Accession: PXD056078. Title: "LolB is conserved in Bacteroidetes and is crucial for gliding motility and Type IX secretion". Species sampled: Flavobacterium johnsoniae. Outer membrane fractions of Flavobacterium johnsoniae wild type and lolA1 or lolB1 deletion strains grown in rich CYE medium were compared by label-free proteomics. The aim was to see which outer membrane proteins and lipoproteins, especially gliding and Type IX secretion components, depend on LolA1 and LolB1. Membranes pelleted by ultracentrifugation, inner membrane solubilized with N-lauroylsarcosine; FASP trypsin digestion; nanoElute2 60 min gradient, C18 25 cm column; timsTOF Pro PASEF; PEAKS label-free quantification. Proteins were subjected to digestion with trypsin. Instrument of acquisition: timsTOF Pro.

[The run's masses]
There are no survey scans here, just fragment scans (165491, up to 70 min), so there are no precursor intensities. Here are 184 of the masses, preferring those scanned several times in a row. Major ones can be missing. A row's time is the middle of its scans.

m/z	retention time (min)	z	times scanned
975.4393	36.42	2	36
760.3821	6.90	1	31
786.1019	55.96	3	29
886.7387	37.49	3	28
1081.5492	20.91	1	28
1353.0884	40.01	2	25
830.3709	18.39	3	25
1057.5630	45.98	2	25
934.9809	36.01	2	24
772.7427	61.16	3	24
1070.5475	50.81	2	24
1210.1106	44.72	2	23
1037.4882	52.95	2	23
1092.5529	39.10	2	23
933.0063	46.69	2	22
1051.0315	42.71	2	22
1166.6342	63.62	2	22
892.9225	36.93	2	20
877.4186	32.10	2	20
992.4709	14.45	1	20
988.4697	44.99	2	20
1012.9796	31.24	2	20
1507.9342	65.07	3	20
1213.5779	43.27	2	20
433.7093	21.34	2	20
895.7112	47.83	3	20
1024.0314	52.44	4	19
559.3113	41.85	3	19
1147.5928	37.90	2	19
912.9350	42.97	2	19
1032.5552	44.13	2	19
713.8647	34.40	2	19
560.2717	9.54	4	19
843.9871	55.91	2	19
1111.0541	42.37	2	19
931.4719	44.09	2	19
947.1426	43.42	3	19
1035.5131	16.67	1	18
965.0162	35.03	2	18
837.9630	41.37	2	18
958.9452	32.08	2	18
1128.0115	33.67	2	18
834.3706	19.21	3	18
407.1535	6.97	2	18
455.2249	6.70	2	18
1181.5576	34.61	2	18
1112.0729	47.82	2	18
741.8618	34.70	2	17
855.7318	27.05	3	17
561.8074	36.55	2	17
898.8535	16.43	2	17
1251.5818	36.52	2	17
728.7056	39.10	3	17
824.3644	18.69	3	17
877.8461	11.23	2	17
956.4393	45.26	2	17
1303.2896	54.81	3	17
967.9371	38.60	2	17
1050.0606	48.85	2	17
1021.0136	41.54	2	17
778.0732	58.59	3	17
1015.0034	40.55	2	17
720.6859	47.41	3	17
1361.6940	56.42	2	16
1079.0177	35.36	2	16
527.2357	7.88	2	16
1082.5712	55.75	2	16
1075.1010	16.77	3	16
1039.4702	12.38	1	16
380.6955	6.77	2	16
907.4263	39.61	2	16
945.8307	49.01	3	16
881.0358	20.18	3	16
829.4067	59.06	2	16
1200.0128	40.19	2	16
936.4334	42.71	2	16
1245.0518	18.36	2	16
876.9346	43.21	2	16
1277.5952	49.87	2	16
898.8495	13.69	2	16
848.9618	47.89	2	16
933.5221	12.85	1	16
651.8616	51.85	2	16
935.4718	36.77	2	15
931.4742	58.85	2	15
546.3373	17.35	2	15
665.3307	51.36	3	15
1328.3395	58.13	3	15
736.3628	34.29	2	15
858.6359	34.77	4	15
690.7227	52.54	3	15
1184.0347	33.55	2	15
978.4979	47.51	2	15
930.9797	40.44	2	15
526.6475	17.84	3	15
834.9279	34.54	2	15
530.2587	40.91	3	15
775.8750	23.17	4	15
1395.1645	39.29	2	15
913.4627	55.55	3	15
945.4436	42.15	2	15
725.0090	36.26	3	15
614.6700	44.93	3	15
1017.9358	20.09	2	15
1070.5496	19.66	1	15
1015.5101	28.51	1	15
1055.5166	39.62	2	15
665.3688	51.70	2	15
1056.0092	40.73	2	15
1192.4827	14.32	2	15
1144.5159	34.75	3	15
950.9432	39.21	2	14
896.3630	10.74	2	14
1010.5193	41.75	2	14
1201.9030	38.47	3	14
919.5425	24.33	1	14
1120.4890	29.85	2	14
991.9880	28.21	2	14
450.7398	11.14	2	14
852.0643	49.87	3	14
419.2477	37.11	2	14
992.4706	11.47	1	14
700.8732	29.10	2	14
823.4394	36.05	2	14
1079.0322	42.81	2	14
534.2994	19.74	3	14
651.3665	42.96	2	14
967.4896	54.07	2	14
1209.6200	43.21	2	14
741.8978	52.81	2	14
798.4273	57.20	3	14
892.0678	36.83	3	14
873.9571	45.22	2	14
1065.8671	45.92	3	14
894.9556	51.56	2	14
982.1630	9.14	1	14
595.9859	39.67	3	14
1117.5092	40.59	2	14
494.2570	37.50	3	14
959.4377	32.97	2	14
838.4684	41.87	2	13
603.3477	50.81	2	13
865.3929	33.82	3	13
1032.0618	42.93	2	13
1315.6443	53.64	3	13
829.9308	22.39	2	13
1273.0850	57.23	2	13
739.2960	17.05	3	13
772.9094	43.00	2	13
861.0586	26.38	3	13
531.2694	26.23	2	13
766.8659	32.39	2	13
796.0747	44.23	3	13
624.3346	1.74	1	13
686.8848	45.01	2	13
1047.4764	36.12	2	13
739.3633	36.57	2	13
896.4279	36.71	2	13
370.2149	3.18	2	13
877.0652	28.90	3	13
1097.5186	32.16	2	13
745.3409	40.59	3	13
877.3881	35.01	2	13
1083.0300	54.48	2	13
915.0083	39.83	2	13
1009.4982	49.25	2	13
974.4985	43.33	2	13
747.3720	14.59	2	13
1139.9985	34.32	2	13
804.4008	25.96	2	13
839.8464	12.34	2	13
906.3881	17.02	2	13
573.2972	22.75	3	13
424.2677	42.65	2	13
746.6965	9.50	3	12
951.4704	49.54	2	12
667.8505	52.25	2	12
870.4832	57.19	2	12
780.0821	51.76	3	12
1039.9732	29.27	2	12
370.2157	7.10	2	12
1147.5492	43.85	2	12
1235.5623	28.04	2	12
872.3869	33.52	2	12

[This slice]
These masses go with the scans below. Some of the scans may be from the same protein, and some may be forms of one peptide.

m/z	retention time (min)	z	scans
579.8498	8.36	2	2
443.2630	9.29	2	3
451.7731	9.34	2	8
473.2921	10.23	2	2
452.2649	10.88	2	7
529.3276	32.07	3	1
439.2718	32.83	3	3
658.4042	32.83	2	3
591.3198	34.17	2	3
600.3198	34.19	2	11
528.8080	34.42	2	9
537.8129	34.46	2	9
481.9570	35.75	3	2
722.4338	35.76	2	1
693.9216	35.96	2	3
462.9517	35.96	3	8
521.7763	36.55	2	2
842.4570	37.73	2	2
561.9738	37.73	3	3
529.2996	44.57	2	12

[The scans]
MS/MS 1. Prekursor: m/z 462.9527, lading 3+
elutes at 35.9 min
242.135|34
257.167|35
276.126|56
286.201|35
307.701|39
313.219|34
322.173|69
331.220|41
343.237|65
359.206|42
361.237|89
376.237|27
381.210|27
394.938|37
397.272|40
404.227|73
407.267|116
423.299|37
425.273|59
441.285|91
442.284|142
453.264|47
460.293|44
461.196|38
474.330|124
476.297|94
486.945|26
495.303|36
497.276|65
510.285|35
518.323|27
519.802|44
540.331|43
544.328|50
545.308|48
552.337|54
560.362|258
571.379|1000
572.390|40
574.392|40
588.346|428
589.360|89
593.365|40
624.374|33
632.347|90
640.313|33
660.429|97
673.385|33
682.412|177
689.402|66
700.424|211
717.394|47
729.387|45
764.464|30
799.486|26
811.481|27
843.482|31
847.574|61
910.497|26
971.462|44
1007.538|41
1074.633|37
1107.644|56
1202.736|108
Labelled peaks: 474.33: y4+ | 571.38: y5+ | 700.42: y6+ | 799.49: y7+ | 1074.63: y9+ | 1202.74: y10+ | 313.22: b3+ | 441.29: b4+ | 588.35: b5+ | 343.24: y3-H2O+ | 682.41: y6-H2O+ | 404.23: internal-KQF | 425.27: internal-PLIT
Candidate: ALKQFVEPLITK, probability 99%

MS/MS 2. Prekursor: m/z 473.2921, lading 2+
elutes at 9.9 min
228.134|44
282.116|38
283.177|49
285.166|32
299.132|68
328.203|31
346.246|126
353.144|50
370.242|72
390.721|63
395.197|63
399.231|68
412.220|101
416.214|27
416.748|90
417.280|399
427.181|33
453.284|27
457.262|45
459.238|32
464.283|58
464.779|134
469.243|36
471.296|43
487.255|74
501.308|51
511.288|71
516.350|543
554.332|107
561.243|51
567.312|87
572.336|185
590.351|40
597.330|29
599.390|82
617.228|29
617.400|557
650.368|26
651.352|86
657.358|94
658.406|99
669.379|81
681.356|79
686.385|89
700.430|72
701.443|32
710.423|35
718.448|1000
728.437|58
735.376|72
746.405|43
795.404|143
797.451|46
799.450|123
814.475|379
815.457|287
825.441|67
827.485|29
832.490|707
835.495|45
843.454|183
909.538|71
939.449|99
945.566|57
Labelled peaks: 346.25: y3+ | 417.28: y4+ | 516.35: y5+ | 617.40: y6+ | 718.45: y7+ | 832.49: y8+ | 416.75: y8++ | 228.13: b2+ | 728.44: b7+ | 599.39: y6-H2O+ | 700.43: y7-H2O+ | 814.48: y8-H2O+ | 815.46: y8-NH3+ | 412.22: b4-H2O+ | 511.29: b5-H2O+ | 710.42: b7-H2O+ | 464.28: p-H2O++ | 464.78: p-NH3++ | 416.21: internal-NTTV
Candidate: INTTVAKAK, probability 99%

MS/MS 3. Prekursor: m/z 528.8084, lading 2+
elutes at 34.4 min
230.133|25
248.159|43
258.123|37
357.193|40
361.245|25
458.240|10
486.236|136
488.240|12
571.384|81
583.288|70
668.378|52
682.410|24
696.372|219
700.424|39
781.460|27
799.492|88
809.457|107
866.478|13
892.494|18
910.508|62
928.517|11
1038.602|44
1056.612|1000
Labelled peaks: none made
Candidate: no confident match

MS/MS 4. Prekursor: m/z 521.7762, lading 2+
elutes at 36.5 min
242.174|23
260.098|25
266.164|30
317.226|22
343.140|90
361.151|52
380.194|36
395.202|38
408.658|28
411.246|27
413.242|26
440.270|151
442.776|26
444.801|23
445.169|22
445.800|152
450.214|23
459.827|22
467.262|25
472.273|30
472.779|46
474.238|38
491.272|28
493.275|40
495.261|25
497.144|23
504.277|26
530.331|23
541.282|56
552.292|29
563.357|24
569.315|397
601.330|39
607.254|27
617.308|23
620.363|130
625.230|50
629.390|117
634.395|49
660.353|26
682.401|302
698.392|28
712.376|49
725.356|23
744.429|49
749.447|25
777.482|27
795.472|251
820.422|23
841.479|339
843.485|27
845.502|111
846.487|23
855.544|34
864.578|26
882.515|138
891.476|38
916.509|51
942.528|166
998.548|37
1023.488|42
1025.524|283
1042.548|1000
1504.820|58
Labelled peaks: 440.27: y3+ | 569.32: y4+ | 682.40: y5+ | 795.47: y6+ | 882.52: y7+ | 361.15: b3+ | 474.24: b4+ | 552.29: y4-NH3+ | 777.48: y6-H2O+ | 343.14: b3-H2O+ | 1042.55: p+ | 380.19: internal-IEH | 395.20: internal-EHK | 493.28: internal-LIEH
Candidate: C(cam)SLIEHKR, probability 99%

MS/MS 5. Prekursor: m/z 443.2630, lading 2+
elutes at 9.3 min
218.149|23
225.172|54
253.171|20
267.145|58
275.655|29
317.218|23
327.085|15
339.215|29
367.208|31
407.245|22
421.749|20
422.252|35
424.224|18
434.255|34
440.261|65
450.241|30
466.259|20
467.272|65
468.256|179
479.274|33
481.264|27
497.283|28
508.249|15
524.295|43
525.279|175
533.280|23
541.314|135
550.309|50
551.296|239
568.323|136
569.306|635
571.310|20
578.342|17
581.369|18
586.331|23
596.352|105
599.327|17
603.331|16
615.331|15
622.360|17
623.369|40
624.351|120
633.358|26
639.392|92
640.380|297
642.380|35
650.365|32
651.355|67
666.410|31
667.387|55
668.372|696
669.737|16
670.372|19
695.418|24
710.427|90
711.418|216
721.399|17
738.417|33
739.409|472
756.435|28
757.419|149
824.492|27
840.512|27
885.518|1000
Labelled peaks: 218.15: y2+ | 317.22: y3+ | 367.21: b3+ | 468.26: b4+ | 569.31: b5+ | 668.37: b6+ | 739.41: b7+ | 450.24: b4-H2O+ | 551.30: b5-H2O+ | 650.37: b6-H2O+ | 721.40: b7-H2O+ | 339.22: a3+ | 440.26: a4+ | 640.38: a6+ | 711.42: a7+ | 434.26: p-H2O++ | 885.52: p+
Candidate: RIN(-nh3)TTVAK, probability 45%

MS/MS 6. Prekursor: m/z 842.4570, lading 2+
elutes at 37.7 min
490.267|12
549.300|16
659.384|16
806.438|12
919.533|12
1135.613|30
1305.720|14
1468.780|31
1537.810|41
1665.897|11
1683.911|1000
Labelled peaks: 659.38: y6+ | 806.44: y7+ | 919.53: y8+ | 1135.61: y10+ | 1305.72: y12+ | 1468.78: y13+ | 549.30: b5+ | 1537.81: b14+ | 1683.91: p+
Candidate: SKYAVTDLFRDVAAK, probability 90%

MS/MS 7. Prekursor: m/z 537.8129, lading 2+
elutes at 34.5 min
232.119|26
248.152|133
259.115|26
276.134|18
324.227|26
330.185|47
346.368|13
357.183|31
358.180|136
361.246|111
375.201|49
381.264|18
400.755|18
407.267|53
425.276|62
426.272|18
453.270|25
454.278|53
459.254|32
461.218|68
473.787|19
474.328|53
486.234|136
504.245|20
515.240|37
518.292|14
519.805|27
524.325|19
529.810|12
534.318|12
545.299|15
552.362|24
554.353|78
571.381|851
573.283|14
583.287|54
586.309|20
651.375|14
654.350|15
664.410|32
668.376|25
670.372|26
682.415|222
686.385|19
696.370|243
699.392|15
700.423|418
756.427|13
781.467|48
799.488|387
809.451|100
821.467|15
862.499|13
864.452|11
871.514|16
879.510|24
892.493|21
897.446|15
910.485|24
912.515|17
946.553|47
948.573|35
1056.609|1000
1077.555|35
Relative to scan 1, the neutral mass is about 312.23 Da lighter. Recurring here: that scan's y4+, y5+, y6+ and y7+.
Labelled peaks: 361.25: y3+ | 474.33: y4+ | 571.38: y5+ | 700.42: y6+ | 799.49: y7+ | 946.55: y8+ | 473.79: y8++ | 276.13: b2+ | 375.20: b3+ | 504.25: b4+ | 554.35: y5-NH3+ | 682.42: y6-H2O+ | 358.18: b3-NH3+ | 486.23: b4-H2O+ | 583.29: b5-H2O+ | 696.37: b6-H2O+ | 809.45: b7-H2O+ | 324.23: internal-PLI | 425.28: internal-PLIT | 453.27: internal-EPLI
Candidate: QFVEPLITK, probability 99%

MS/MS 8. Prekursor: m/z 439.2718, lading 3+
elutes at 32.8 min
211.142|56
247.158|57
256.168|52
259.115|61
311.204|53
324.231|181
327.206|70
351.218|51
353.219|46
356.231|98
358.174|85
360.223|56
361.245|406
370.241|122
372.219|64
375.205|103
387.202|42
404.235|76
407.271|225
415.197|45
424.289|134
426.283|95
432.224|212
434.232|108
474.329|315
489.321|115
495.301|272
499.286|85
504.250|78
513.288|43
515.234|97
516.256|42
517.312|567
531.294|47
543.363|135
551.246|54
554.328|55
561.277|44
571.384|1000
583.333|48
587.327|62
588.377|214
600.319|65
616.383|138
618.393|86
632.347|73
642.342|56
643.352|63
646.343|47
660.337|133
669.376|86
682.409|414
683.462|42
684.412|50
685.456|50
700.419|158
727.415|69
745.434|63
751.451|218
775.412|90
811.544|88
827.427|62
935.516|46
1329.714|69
Relative to scan 1, this peptide measures about 71.04 Da lighter. The peaks in common include scan 1's y4+, y5+ and y6+. Moved by the same mass: scan 1's b4+ to 370.24 (b3+ here), b5+ to 517.31 (b4+ here).
Labelled peaks: 361.25: y3+ | 474.33: y4+ | 571.38: y5+ | 700.42: y6+ | 370.24: b3+ | 517.31: b4+ | 616.38: b5+ | 745.43: b6+ | 682.41: y6-H2O+ | 353.22: b3-NH3+ | 727.42: b6-H2O+ | 489.32: a4+ | 324.23: internal-PLI | 375.21: internal-QFV
Candidate: LKQFVEPLITK, probability 99%

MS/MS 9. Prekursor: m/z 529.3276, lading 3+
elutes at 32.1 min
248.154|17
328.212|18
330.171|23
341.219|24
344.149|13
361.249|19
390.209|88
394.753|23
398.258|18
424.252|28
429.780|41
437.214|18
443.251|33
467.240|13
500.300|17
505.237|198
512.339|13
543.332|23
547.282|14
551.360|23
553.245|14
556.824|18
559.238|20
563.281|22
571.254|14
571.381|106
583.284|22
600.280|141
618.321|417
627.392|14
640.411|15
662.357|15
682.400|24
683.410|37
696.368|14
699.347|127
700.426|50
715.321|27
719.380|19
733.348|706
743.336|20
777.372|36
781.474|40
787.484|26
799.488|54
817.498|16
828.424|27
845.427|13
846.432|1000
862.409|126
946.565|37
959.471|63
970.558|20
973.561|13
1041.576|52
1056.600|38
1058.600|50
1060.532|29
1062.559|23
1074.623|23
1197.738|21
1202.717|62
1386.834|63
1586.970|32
Against scan 1, this peptide measures about 199.12 Da heavier. Recurring here: that scan's y5+, y6+, y7+, y9+ and y10+. Moved by the same mass: scan 1's b4+ to 640.41 (b6+ here), b5+ to 787.48 (b7+ here).
Labelled peaks: 361.25: y3+ | 571.38: y5+ | 700.43: y6+ | 799.49: y7+ | 946.57: y8+ | 1074.62: y9+ | 1202.72: y10+ | 1386.83: y12+ | 640.41: b6+ | 787.48: b7+ | 556.82: b10++ | 683.41: y6-NH3+ | 781.47: y7-H2O+ | 1056.60: y9-H2O+
Candidate: AKALKQFVEPLITK, probability 90%

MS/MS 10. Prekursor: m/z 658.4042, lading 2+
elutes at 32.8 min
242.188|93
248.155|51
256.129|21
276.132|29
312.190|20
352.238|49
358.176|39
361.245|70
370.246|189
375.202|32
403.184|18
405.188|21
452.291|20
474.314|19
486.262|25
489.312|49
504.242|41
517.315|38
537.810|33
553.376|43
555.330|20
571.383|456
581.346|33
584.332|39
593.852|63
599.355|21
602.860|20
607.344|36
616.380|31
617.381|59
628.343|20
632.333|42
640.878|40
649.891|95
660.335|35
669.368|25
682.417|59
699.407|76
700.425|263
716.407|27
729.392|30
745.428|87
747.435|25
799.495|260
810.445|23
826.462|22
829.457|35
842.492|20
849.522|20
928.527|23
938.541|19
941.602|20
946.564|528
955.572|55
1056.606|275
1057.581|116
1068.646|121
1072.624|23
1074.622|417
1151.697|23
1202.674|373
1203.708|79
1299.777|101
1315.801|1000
Same neutral mass as scan 8, at another charge and at about the same time. Recurring here: scan 8's b3+, b4+, b5+, b6+, y3+, y5+ and y6+.
Labelled peaks: 361.25: y3+ | 571.38: y5+ | 700.43: y6+ | 799.50: y7+ | 946.56: y8+ | 1074.62: y9+ | 537.81: y9++ | 242.19: b2+ | 370.25: b3+ | 517.32: b4+ | 616.38: b5+ | 745.43: b6+ | 955.57: b8+ | 1068.65: b9+ | 553.38: y5-H2O+ | 682.42: y6-H2O+ | 1056.61: y9-H2O+ | 352.24: b3-H2O+ | 599.36: b5-NH3+ | 938.54: b8-NH3+ | 1151.70: b10-H2O+ | 649.89: p-NH3++ | 1315.80: p+ | 375.20: internal-QFV
Candidate: LKQFVEPLITK, probability 99%

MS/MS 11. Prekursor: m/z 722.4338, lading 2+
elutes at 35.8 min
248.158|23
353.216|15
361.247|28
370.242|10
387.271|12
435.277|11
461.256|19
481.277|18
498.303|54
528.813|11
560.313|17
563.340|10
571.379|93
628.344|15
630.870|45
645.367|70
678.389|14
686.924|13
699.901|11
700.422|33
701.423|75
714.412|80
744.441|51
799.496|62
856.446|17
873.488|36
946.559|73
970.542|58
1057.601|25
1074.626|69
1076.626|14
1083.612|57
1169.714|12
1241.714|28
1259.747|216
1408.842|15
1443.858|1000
Compared with scan 1, the neutral mass is about 57.02 Da heavier. Shared peaks include scan 1's y5+, y6+, y7+ and y9+. Moved by the same mass: that scan's b3+ to 370.24, b4+ to 498.30, b5+ to 645.37, y10+ to 1259.75.
Labelled peaks: 248.16: y2+ | 361.25: y3+ | 571.38: y5+ | 700.42: y6+ | 799.50: y7+ | 946.56: y8+ | 1074.63: y9+ | 1259.75: y10+ | 686.92: y11++ | 370.24: b3+ | 498.30: b4+ | 645.37: b5+ | 744.44: b6+ | 873.49: b7+ | 970.54: b8+ | 1083.61: b9+ | 1057.60: y9-NH3+ | 528.81: y9-H2O++ | 1241.71: y10-H2O+ | 678.39: y11-NH3++ | 353.22: b3-NH3+ | 481.28: b4-NH3+ | 628.34: b5-NH3+ | 856.45: b7-NH3+ | 1443.86: p+
Candidate: ALK(cam)QFVEPLITK, probability 90%

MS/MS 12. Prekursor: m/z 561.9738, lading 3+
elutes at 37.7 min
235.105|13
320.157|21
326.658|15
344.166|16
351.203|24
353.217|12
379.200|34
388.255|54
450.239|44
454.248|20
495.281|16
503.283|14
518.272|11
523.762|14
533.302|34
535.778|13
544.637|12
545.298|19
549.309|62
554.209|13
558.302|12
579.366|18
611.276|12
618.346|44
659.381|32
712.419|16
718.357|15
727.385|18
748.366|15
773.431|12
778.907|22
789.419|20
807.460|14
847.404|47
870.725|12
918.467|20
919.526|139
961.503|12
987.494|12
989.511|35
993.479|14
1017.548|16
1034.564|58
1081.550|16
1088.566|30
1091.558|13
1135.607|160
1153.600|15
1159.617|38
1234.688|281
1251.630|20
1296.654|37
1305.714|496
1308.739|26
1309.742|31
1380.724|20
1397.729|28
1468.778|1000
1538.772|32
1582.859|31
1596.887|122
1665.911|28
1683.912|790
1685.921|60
The same neutral mass as scan 6, at another charge and at about the same time. Recurring here: scan 6's b5+, y6+, y8+, y10+, y12+ and y13+.
Labelled peaks: 388.26: y4+ | 503.28: y5+ | 659.38: y6+ | 919.53: y8+ | 1034.56: y9+ | 1135.61: y10+ | 1234.69: y11+ | 1305.71: y12+ | 1468.78: y13+ | 1596.89: y14+ | 379.20: b3+ | 450.24: b4+ | 549.31: b5+ | 1296.65: b11+ | 789.42: y7-NH3+ | 1017.55: y9-NH3+ | 748.37: b7-NH3+ | 351.20: a3+ | 1683.91: p+ | 518.27: internal-FRDV
Candidate: SKYAVTDLFRDVAAK, probability 99%

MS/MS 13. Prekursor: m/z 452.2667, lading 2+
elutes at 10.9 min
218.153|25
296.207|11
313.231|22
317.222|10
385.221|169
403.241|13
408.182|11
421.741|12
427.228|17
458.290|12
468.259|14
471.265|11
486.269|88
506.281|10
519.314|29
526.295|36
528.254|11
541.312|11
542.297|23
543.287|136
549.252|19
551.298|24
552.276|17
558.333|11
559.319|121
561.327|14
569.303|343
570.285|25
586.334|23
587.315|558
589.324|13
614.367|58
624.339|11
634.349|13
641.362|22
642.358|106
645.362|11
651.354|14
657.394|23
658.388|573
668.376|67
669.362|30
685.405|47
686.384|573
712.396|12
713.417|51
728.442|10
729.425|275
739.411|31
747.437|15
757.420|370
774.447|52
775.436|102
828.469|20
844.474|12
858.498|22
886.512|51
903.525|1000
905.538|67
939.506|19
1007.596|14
Labelled peaks: 218.15: y2+ | 317.22: y3+ | 519.31: y5+ | 634.35: y6+ | 747.44: y7+ | 385.22: b3+ | 486.27: b4+ | 587.32: b5+ | 686.38: b6+ | 757.42: b7+ | 729.43: y7-H2O+ | 468.26: b4-H2O+ | 569.30: b5-H2O+ | 570.29: b5-NH3+ | 668.38: b6-H2O+ | 669.36: b6-NH3+ | 739.41: b7-H2O+ | 559.32: a5+ | 658.39: a6+ | 903.53: p+
Candidate: RIN(deam)TTVAK, probability 99%

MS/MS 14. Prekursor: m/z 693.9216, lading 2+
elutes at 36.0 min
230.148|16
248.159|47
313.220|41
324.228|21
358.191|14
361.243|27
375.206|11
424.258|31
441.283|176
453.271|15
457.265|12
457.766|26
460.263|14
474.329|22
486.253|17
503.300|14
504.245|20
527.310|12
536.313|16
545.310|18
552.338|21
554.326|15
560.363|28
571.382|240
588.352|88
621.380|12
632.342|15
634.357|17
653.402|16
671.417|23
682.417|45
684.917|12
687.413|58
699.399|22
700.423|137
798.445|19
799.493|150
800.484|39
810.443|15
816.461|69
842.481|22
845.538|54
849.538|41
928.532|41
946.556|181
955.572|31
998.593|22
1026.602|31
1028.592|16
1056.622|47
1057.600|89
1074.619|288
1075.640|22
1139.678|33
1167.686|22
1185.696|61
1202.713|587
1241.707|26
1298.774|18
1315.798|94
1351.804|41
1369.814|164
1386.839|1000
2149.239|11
The same neutral mass as scan 1, at another charge and at about the same time. Shared peaks include that scan's b4+, b5+, y4+, y5+, y6+, y7+, y9+ and y10+.
Labelled peaks: 248.16: y2+ | 361.24: y3+ | 474.33: y4+ | 571.38: y5+ | 700.42: y6+ | 799.49: y7+ | 946.56: y8+ | 1074.62: y9+ | 1202.71: y10+ | 1315.80: y11+ | 313.22: b3+ | 441.28: b4+ | 588.35: b5+ | 687.41: b6+ | 816.46: b7+ | 457.27: b8++ | 1026.60: b9+ | 1139.68: b10+ | 230.15: y2-H2O+ | 682.42: y6-H2O+ | 1056.62: y9-H2O+ | 1057.60: y9-NH3+ | 1185.70: y10-NH3+ | 1298.77: y11-NH3+ | 424.26: b4-NH3+ | 798.45: b7-H2O+ | 684.92: p-H2O++ | 1386.84: p+ | 324.23: internal-PLI | 453.27: internal-EPLI | 503.30: internal-KQFV | 504.25: internal-QFVE
Candidate: ALKQFVEPLITK, probability 99%

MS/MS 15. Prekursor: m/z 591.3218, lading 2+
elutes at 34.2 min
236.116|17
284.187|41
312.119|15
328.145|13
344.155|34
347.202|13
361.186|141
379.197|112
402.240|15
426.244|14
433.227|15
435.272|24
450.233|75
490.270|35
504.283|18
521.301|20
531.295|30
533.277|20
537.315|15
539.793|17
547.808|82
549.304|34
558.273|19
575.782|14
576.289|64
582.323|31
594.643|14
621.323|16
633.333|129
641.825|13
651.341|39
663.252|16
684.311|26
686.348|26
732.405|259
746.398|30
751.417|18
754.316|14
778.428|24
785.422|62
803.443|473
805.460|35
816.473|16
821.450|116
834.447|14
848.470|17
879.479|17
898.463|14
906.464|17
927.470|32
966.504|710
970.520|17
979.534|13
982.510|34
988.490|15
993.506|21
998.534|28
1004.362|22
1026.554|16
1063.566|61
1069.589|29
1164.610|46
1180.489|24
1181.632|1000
Compared with scan 6, the neutral mass is about 502.27 Da lighter. Recurring here: that scan's b5+. Shifted by that mass: that scan's y10+ to 633.33 (y5+ here), y12+ to 803.44 (y7+ here), y13+ to 966.50 (y8+ here).
Labelled peaks: 435.27: y3+ | 633.33: y5+ | 732.41: y6+ | 803.44: y7+ | 966.50: y8+ | 547.81: y9++ | 379.20: b3+ | 450.23: b4+ | 549.30: b5+ | 533.28: y4-NH3+ | 361.19: b3-H2O+ | 531.30: b5-H2O+ | 1181.63: p+
Candidate: SKYAVT(-h2o)DLFR, probability 70% or SKYAVTD(-h2o)LFR, probability 20%

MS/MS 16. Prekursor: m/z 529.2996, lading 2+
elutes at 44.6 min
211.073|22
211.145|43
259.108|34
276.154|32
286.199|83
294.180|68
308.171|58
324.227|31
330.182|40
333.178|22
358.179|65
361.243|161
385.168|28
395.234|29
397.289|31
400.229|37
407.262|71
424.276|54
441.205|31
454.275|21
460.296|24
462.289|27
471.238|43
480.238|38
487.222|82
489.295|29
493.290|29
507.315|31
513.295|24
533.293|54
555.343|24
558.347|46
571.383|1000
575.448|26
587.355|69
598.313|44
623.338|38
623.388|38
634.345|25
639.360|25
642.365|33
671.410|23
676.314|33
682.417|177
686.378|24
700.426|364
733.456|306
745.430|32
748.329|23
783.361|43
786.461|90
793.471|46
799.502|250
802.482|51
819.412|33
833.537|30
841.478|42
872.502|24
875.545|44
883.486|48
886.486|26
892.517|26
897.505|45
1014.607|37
Against scan 7, the neutral mass is about 17.03 Da lighter. Shared peaks include scan 7's y3+, y5+, y6+ and y7+. Shifted by that mass: that scan's b2+ to 259.11, b3+ to 358.18, b4+ to 487.22.
Labelled peaks: 361.24: y3+ | 571.38: y5+ | 286.20: y5++ | 700.43: y6+ | 799.50: y7+ | 259.11: b2+ | 358.18: b3+ | 487.22: b4+ | 682.42: y6-H2O+ | 330.18: a3+ | 211.15: internal-PL | 324.23: internal-PLI
Candidate: (pyro)-QFVEPLITK, probability 98%

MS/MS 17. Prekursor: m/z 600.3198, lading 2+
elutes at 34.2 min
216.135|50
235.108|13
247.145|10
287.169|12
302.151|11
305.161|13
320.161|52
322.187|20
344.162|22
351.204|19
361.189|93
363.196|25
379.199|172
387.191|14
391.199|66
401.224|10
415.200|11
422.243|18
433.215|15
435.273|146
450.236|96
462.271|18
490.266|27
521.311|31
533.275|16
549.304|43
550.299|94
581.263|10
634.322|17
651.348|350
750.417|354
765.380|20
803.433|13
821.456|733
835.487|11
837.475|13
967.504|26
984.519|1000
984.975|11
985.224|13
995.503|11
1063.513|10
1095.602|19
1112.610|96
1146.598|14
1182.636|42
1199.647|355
Against scan 6, this peptide measures about 484.27 Da lighter. Recurring here: scan 6's b5+. Moved by the same mass: that scan's y10+ to 651.35 (y5+ here), y12+ to 821.46 (y7+ here), y13+ to 984.52 (y8+ here).
Labelled peaks: 322.19: y2+ | 435.27: y3+ | 550.30: y4+ | 651.35: y5+ | 750.42: y6+ | 821.46: y7+ | 984.52: y8+ | 1112.61: y9+ | 216.14: b2+ | 379.20: b3+ | 450.24: b4+ | 549.30: b5+ | 765.38: b7+ | 305.16: y2-NH3+ | 533.28: y4-NH3+ | 634.32: y5-NH3+ | 361.19: b3-H2O+ | 351.20: a3+ | 422.24: a4+ | 521.31: a5+ | 1199.65: p+ | 235.11: internal-YA | 387.19: internal-AVTD | 462.27: internal-KYAV
Candidate: SKYAVTDLFR, probability 90%

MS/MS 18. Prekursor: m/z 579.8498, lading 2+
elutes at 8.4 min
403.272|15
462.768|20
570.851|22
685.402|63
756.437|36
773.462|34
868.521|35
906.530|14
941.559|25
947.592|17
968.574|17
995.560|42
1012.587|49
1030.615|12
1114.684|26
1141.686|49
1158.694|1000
Labelled peaks: 403.27: y3+ | 685.40: b6+ | 756.44: b7+ | 941.56: b8+ | 1012.59: b9+ | 462.77: b8-NH3++ | 995.56: b9-NH3+ | 570.85: p-H2O++ | 1158.69: p+
Candidate: RINTTVAK(cam)AK, probability 40%

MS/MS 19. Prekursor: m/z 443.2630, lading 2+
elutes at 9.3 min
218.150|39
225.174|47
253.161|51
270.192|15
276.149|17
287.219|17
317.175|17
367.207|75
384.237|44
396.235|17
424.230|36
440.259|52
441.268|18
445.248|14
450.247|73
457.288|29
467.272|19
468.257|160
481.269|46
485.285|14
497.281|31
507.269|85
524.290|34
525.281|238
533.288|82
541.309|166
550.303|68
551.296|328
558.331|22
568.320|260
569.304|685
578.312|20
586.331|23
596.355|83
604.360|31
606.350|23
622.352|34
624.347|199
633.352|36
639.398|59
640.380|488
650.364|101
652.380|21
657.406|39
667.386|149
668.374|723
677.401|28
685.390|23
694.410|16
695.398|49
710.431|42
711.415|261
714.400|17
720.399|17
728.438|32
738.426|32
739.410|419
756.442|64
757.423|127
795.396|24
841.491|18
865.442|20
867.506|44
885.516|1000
Labelled peaks: none made
Candidate: no reliable match

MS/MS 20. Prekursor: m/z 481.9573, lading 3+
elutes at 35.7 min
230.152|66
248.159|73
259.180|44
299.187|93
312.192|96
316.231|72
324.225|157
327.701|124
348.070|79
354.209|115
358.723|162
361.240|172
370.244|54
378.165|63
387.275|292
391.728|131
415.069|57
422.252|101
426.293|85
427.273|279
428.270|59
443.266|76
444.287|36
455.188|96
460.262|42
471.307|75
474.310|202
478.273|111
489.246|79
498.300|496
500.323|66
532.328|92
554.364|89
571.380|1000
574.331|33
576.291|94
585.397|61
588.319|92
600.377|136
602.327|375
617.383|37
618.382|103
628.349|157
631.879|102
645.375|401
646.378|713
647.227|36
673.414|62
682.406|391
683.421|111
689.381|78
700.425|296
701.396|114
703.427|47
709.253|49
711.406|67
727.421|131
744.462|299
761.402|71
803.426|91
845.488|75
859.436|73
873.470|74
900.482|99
Labelled peaks: 248.16: y2+ | 361.24: y3+ | 571.38: y5+ | 700.43: y6+ | 370.24: b3+ | 498.30: b4+ | 645.38: b5+ | 873.47: b7+ | 230.15: y2-H2O+ | 554.36: y5-NH3+ | 682.41: y6-H2O+ | 628.35: b5-NH3+ | 727.42: b6-NH3+ | 845.49: a7+ | 324.23: internal-PLI | 574.33: internal-LK(cam)QF
Candidate: ALK(cam)QFVEPLITK, probability 40% or (cam)-ALKQFVEPLITK, probability 35%

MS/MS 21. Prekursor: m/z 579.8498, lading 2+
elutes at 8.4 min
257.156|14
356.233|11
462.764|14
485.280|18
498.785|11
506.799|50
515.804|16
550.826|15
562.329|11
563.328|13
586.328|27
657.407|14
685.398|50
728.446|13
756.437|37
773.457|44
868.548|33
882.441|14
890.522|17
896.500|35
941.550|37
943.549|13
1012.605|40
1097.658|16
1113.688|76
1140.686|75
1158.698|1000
Labelled peaks: 485.28: b4+ | 586.33: b5+ | 685.40: b6+ | 756.44: b7+ | 941.55: b8+ | 1012.61: b9+ | 506.80: b9++ | 462.76: b8-NH3++ | 657.41: a6+ | 1158.70: p+
Candidate: RINTTVAK(cam)AK, probability 90%

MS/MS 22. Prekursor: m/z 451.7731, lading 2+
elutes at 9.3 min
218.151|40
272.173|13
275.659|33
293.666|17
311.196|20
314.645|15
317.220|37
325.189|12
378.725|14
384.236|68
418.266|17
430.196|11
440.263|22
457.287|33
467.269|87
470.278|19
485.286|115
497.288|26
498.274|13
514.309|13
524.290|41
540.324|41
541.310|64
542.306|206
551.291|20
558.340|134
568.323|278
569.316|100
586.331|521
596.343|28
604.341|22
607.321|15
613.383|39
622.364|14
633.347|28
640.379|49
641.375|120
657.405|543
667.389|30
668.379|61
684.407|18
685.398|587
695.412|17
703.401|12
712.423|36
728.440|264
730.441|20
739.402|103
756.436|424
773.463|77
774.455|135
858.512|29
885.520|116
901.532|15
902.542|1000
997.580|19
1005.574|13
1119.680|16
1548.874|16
Against scan 13, the neutral mass is about 0.99 Da lighter. Recurring here: scan 13's y2+ and y3+. Moved by the same mass: scan 13's b3+ to 384.24, b4+ to 485.29, b5+ to 586.33, b6+ to 685.40, b7+ to 756.44.
Labelled peaks: 218.15: y2+ | 317.22: y3+ | 418.27: y4+ | 633.35: y6+ | 384.24: b3+ | 485.29: b4+ | 586.33: b5+ | 293.67: b5++ | 685.40: b6+ | 756.44: b7+ | 378.73: b7++ | 728.44: y7-H2O+ | 467.27: b4-H2O+ | 568.32: b5-H2O+ | 667.39: b6-H2O+ | 668.38: b6-NH3+ | 739.40: b7-NH3+ | 457.29: a4+ | 558.34: a5+ | 657.41: a6+ | 902.54: p+
Candidate: RINTTVAK, probability 99%

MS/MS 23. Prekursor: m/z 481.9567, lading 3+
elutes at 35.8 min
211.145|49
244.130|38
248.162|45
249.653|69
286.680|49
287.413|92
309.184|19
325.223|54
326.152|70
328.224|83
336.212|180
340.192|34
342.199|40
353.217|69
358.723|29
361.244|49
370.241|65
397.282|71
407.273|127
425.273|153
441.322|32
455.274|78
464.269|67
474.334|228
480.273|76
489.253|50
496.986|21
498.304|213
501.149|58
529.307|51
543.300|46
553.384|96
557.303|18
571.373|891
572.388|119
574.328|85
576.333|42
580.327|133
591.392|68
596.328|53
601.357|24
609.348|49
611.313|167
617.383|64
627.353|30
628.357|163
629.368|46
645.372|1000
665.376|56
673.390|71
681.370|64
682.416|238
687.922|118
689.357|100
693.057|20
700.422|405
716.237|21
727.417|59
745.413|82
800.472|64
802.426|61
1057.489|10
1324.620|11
Labelled peaks: 248.16: y2+ | 361.24: y3+ | 474.33: y4+ | 571.37: y5+ | 700.42: y6+ | 370.24: b3+ | 498.30: b4+ | 249.65: b4++ | 645.37: b5+ | 682.42: y6-H2O+ | 342.20: y6-NH3++ | 529.31: y9-NH3++ | 353.22: b3-NH3+ | 627.35: b5-H2O+ | 628.36: b5-NH3+ | 727.42: b6-NH3+ | 211.15: internal-PL | 328.22: internal-LIT | 425.27: internal-PLIT
Candidate: (cam)-ALKQFVEPLITK, probability 45% or ALK(cam)QFVEPLITK, probability 30%

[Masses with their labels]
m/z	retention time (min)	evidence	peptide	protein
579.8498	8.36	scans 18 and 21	RINTTVAK(cam)AK	rplQ
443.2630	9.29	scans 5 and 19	RIN(-nh3)TTVAK (only a guess)	rplQ, if the peptide is right
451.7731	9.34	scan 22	RINTTVAK	rplQ
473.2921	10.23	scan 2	INTTVAKAK	rplQ
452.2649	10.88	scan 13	RIN(deam)TTVAK	rplQ
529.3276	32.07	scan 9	AKALKQFVEPLITK	rplQ
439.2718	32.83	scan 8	LKQFVEPLITK	rplQ
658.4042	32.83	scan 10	LKQFVEPLITK	rplQ
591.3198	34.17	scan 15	SKYAVT(-h2o)DLFR (site uncertain)	rplQ
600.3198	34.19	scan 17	SKYAVTDLFR	rplQ
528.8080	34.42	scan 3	unassigned	-
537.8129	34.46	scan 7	QFVEPLITK	rplQ
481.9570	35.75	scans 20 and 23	(cam)-ALKQFVEPLITK (only a guess)	rplQ, if the peptide is right
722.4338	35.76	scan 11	ALK(cam)QFVEPLITK	rplQ
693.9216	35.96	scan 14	ALKQFVEPLITK	rplQ
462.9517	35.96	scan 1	ALKQFVEPLITK	rplQ
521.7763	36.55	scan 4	C(cam)SLIEHKR	rplQ
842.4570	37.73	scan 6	SKYAVTDLFRDVAAK	rplQ
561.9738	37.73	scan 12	SKYAVTDLFRDVAAK	rplQ
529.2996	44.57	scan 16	(pyro)-QFVEPLITK	rplQ

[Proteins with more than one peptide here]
- Scans 1, 2, 4, 6, 7, 8, 9, 10, 11, 12, 13, 14, 15, 16, 17, 21 and 22: 10 peptides of Large ribosomal subunit protein bL17 (rplQ, A5FN14). These scans cover residues 26-54 and 72-86 of its 163 residues. Scans 5, 18, 20 and 23 may belong here too.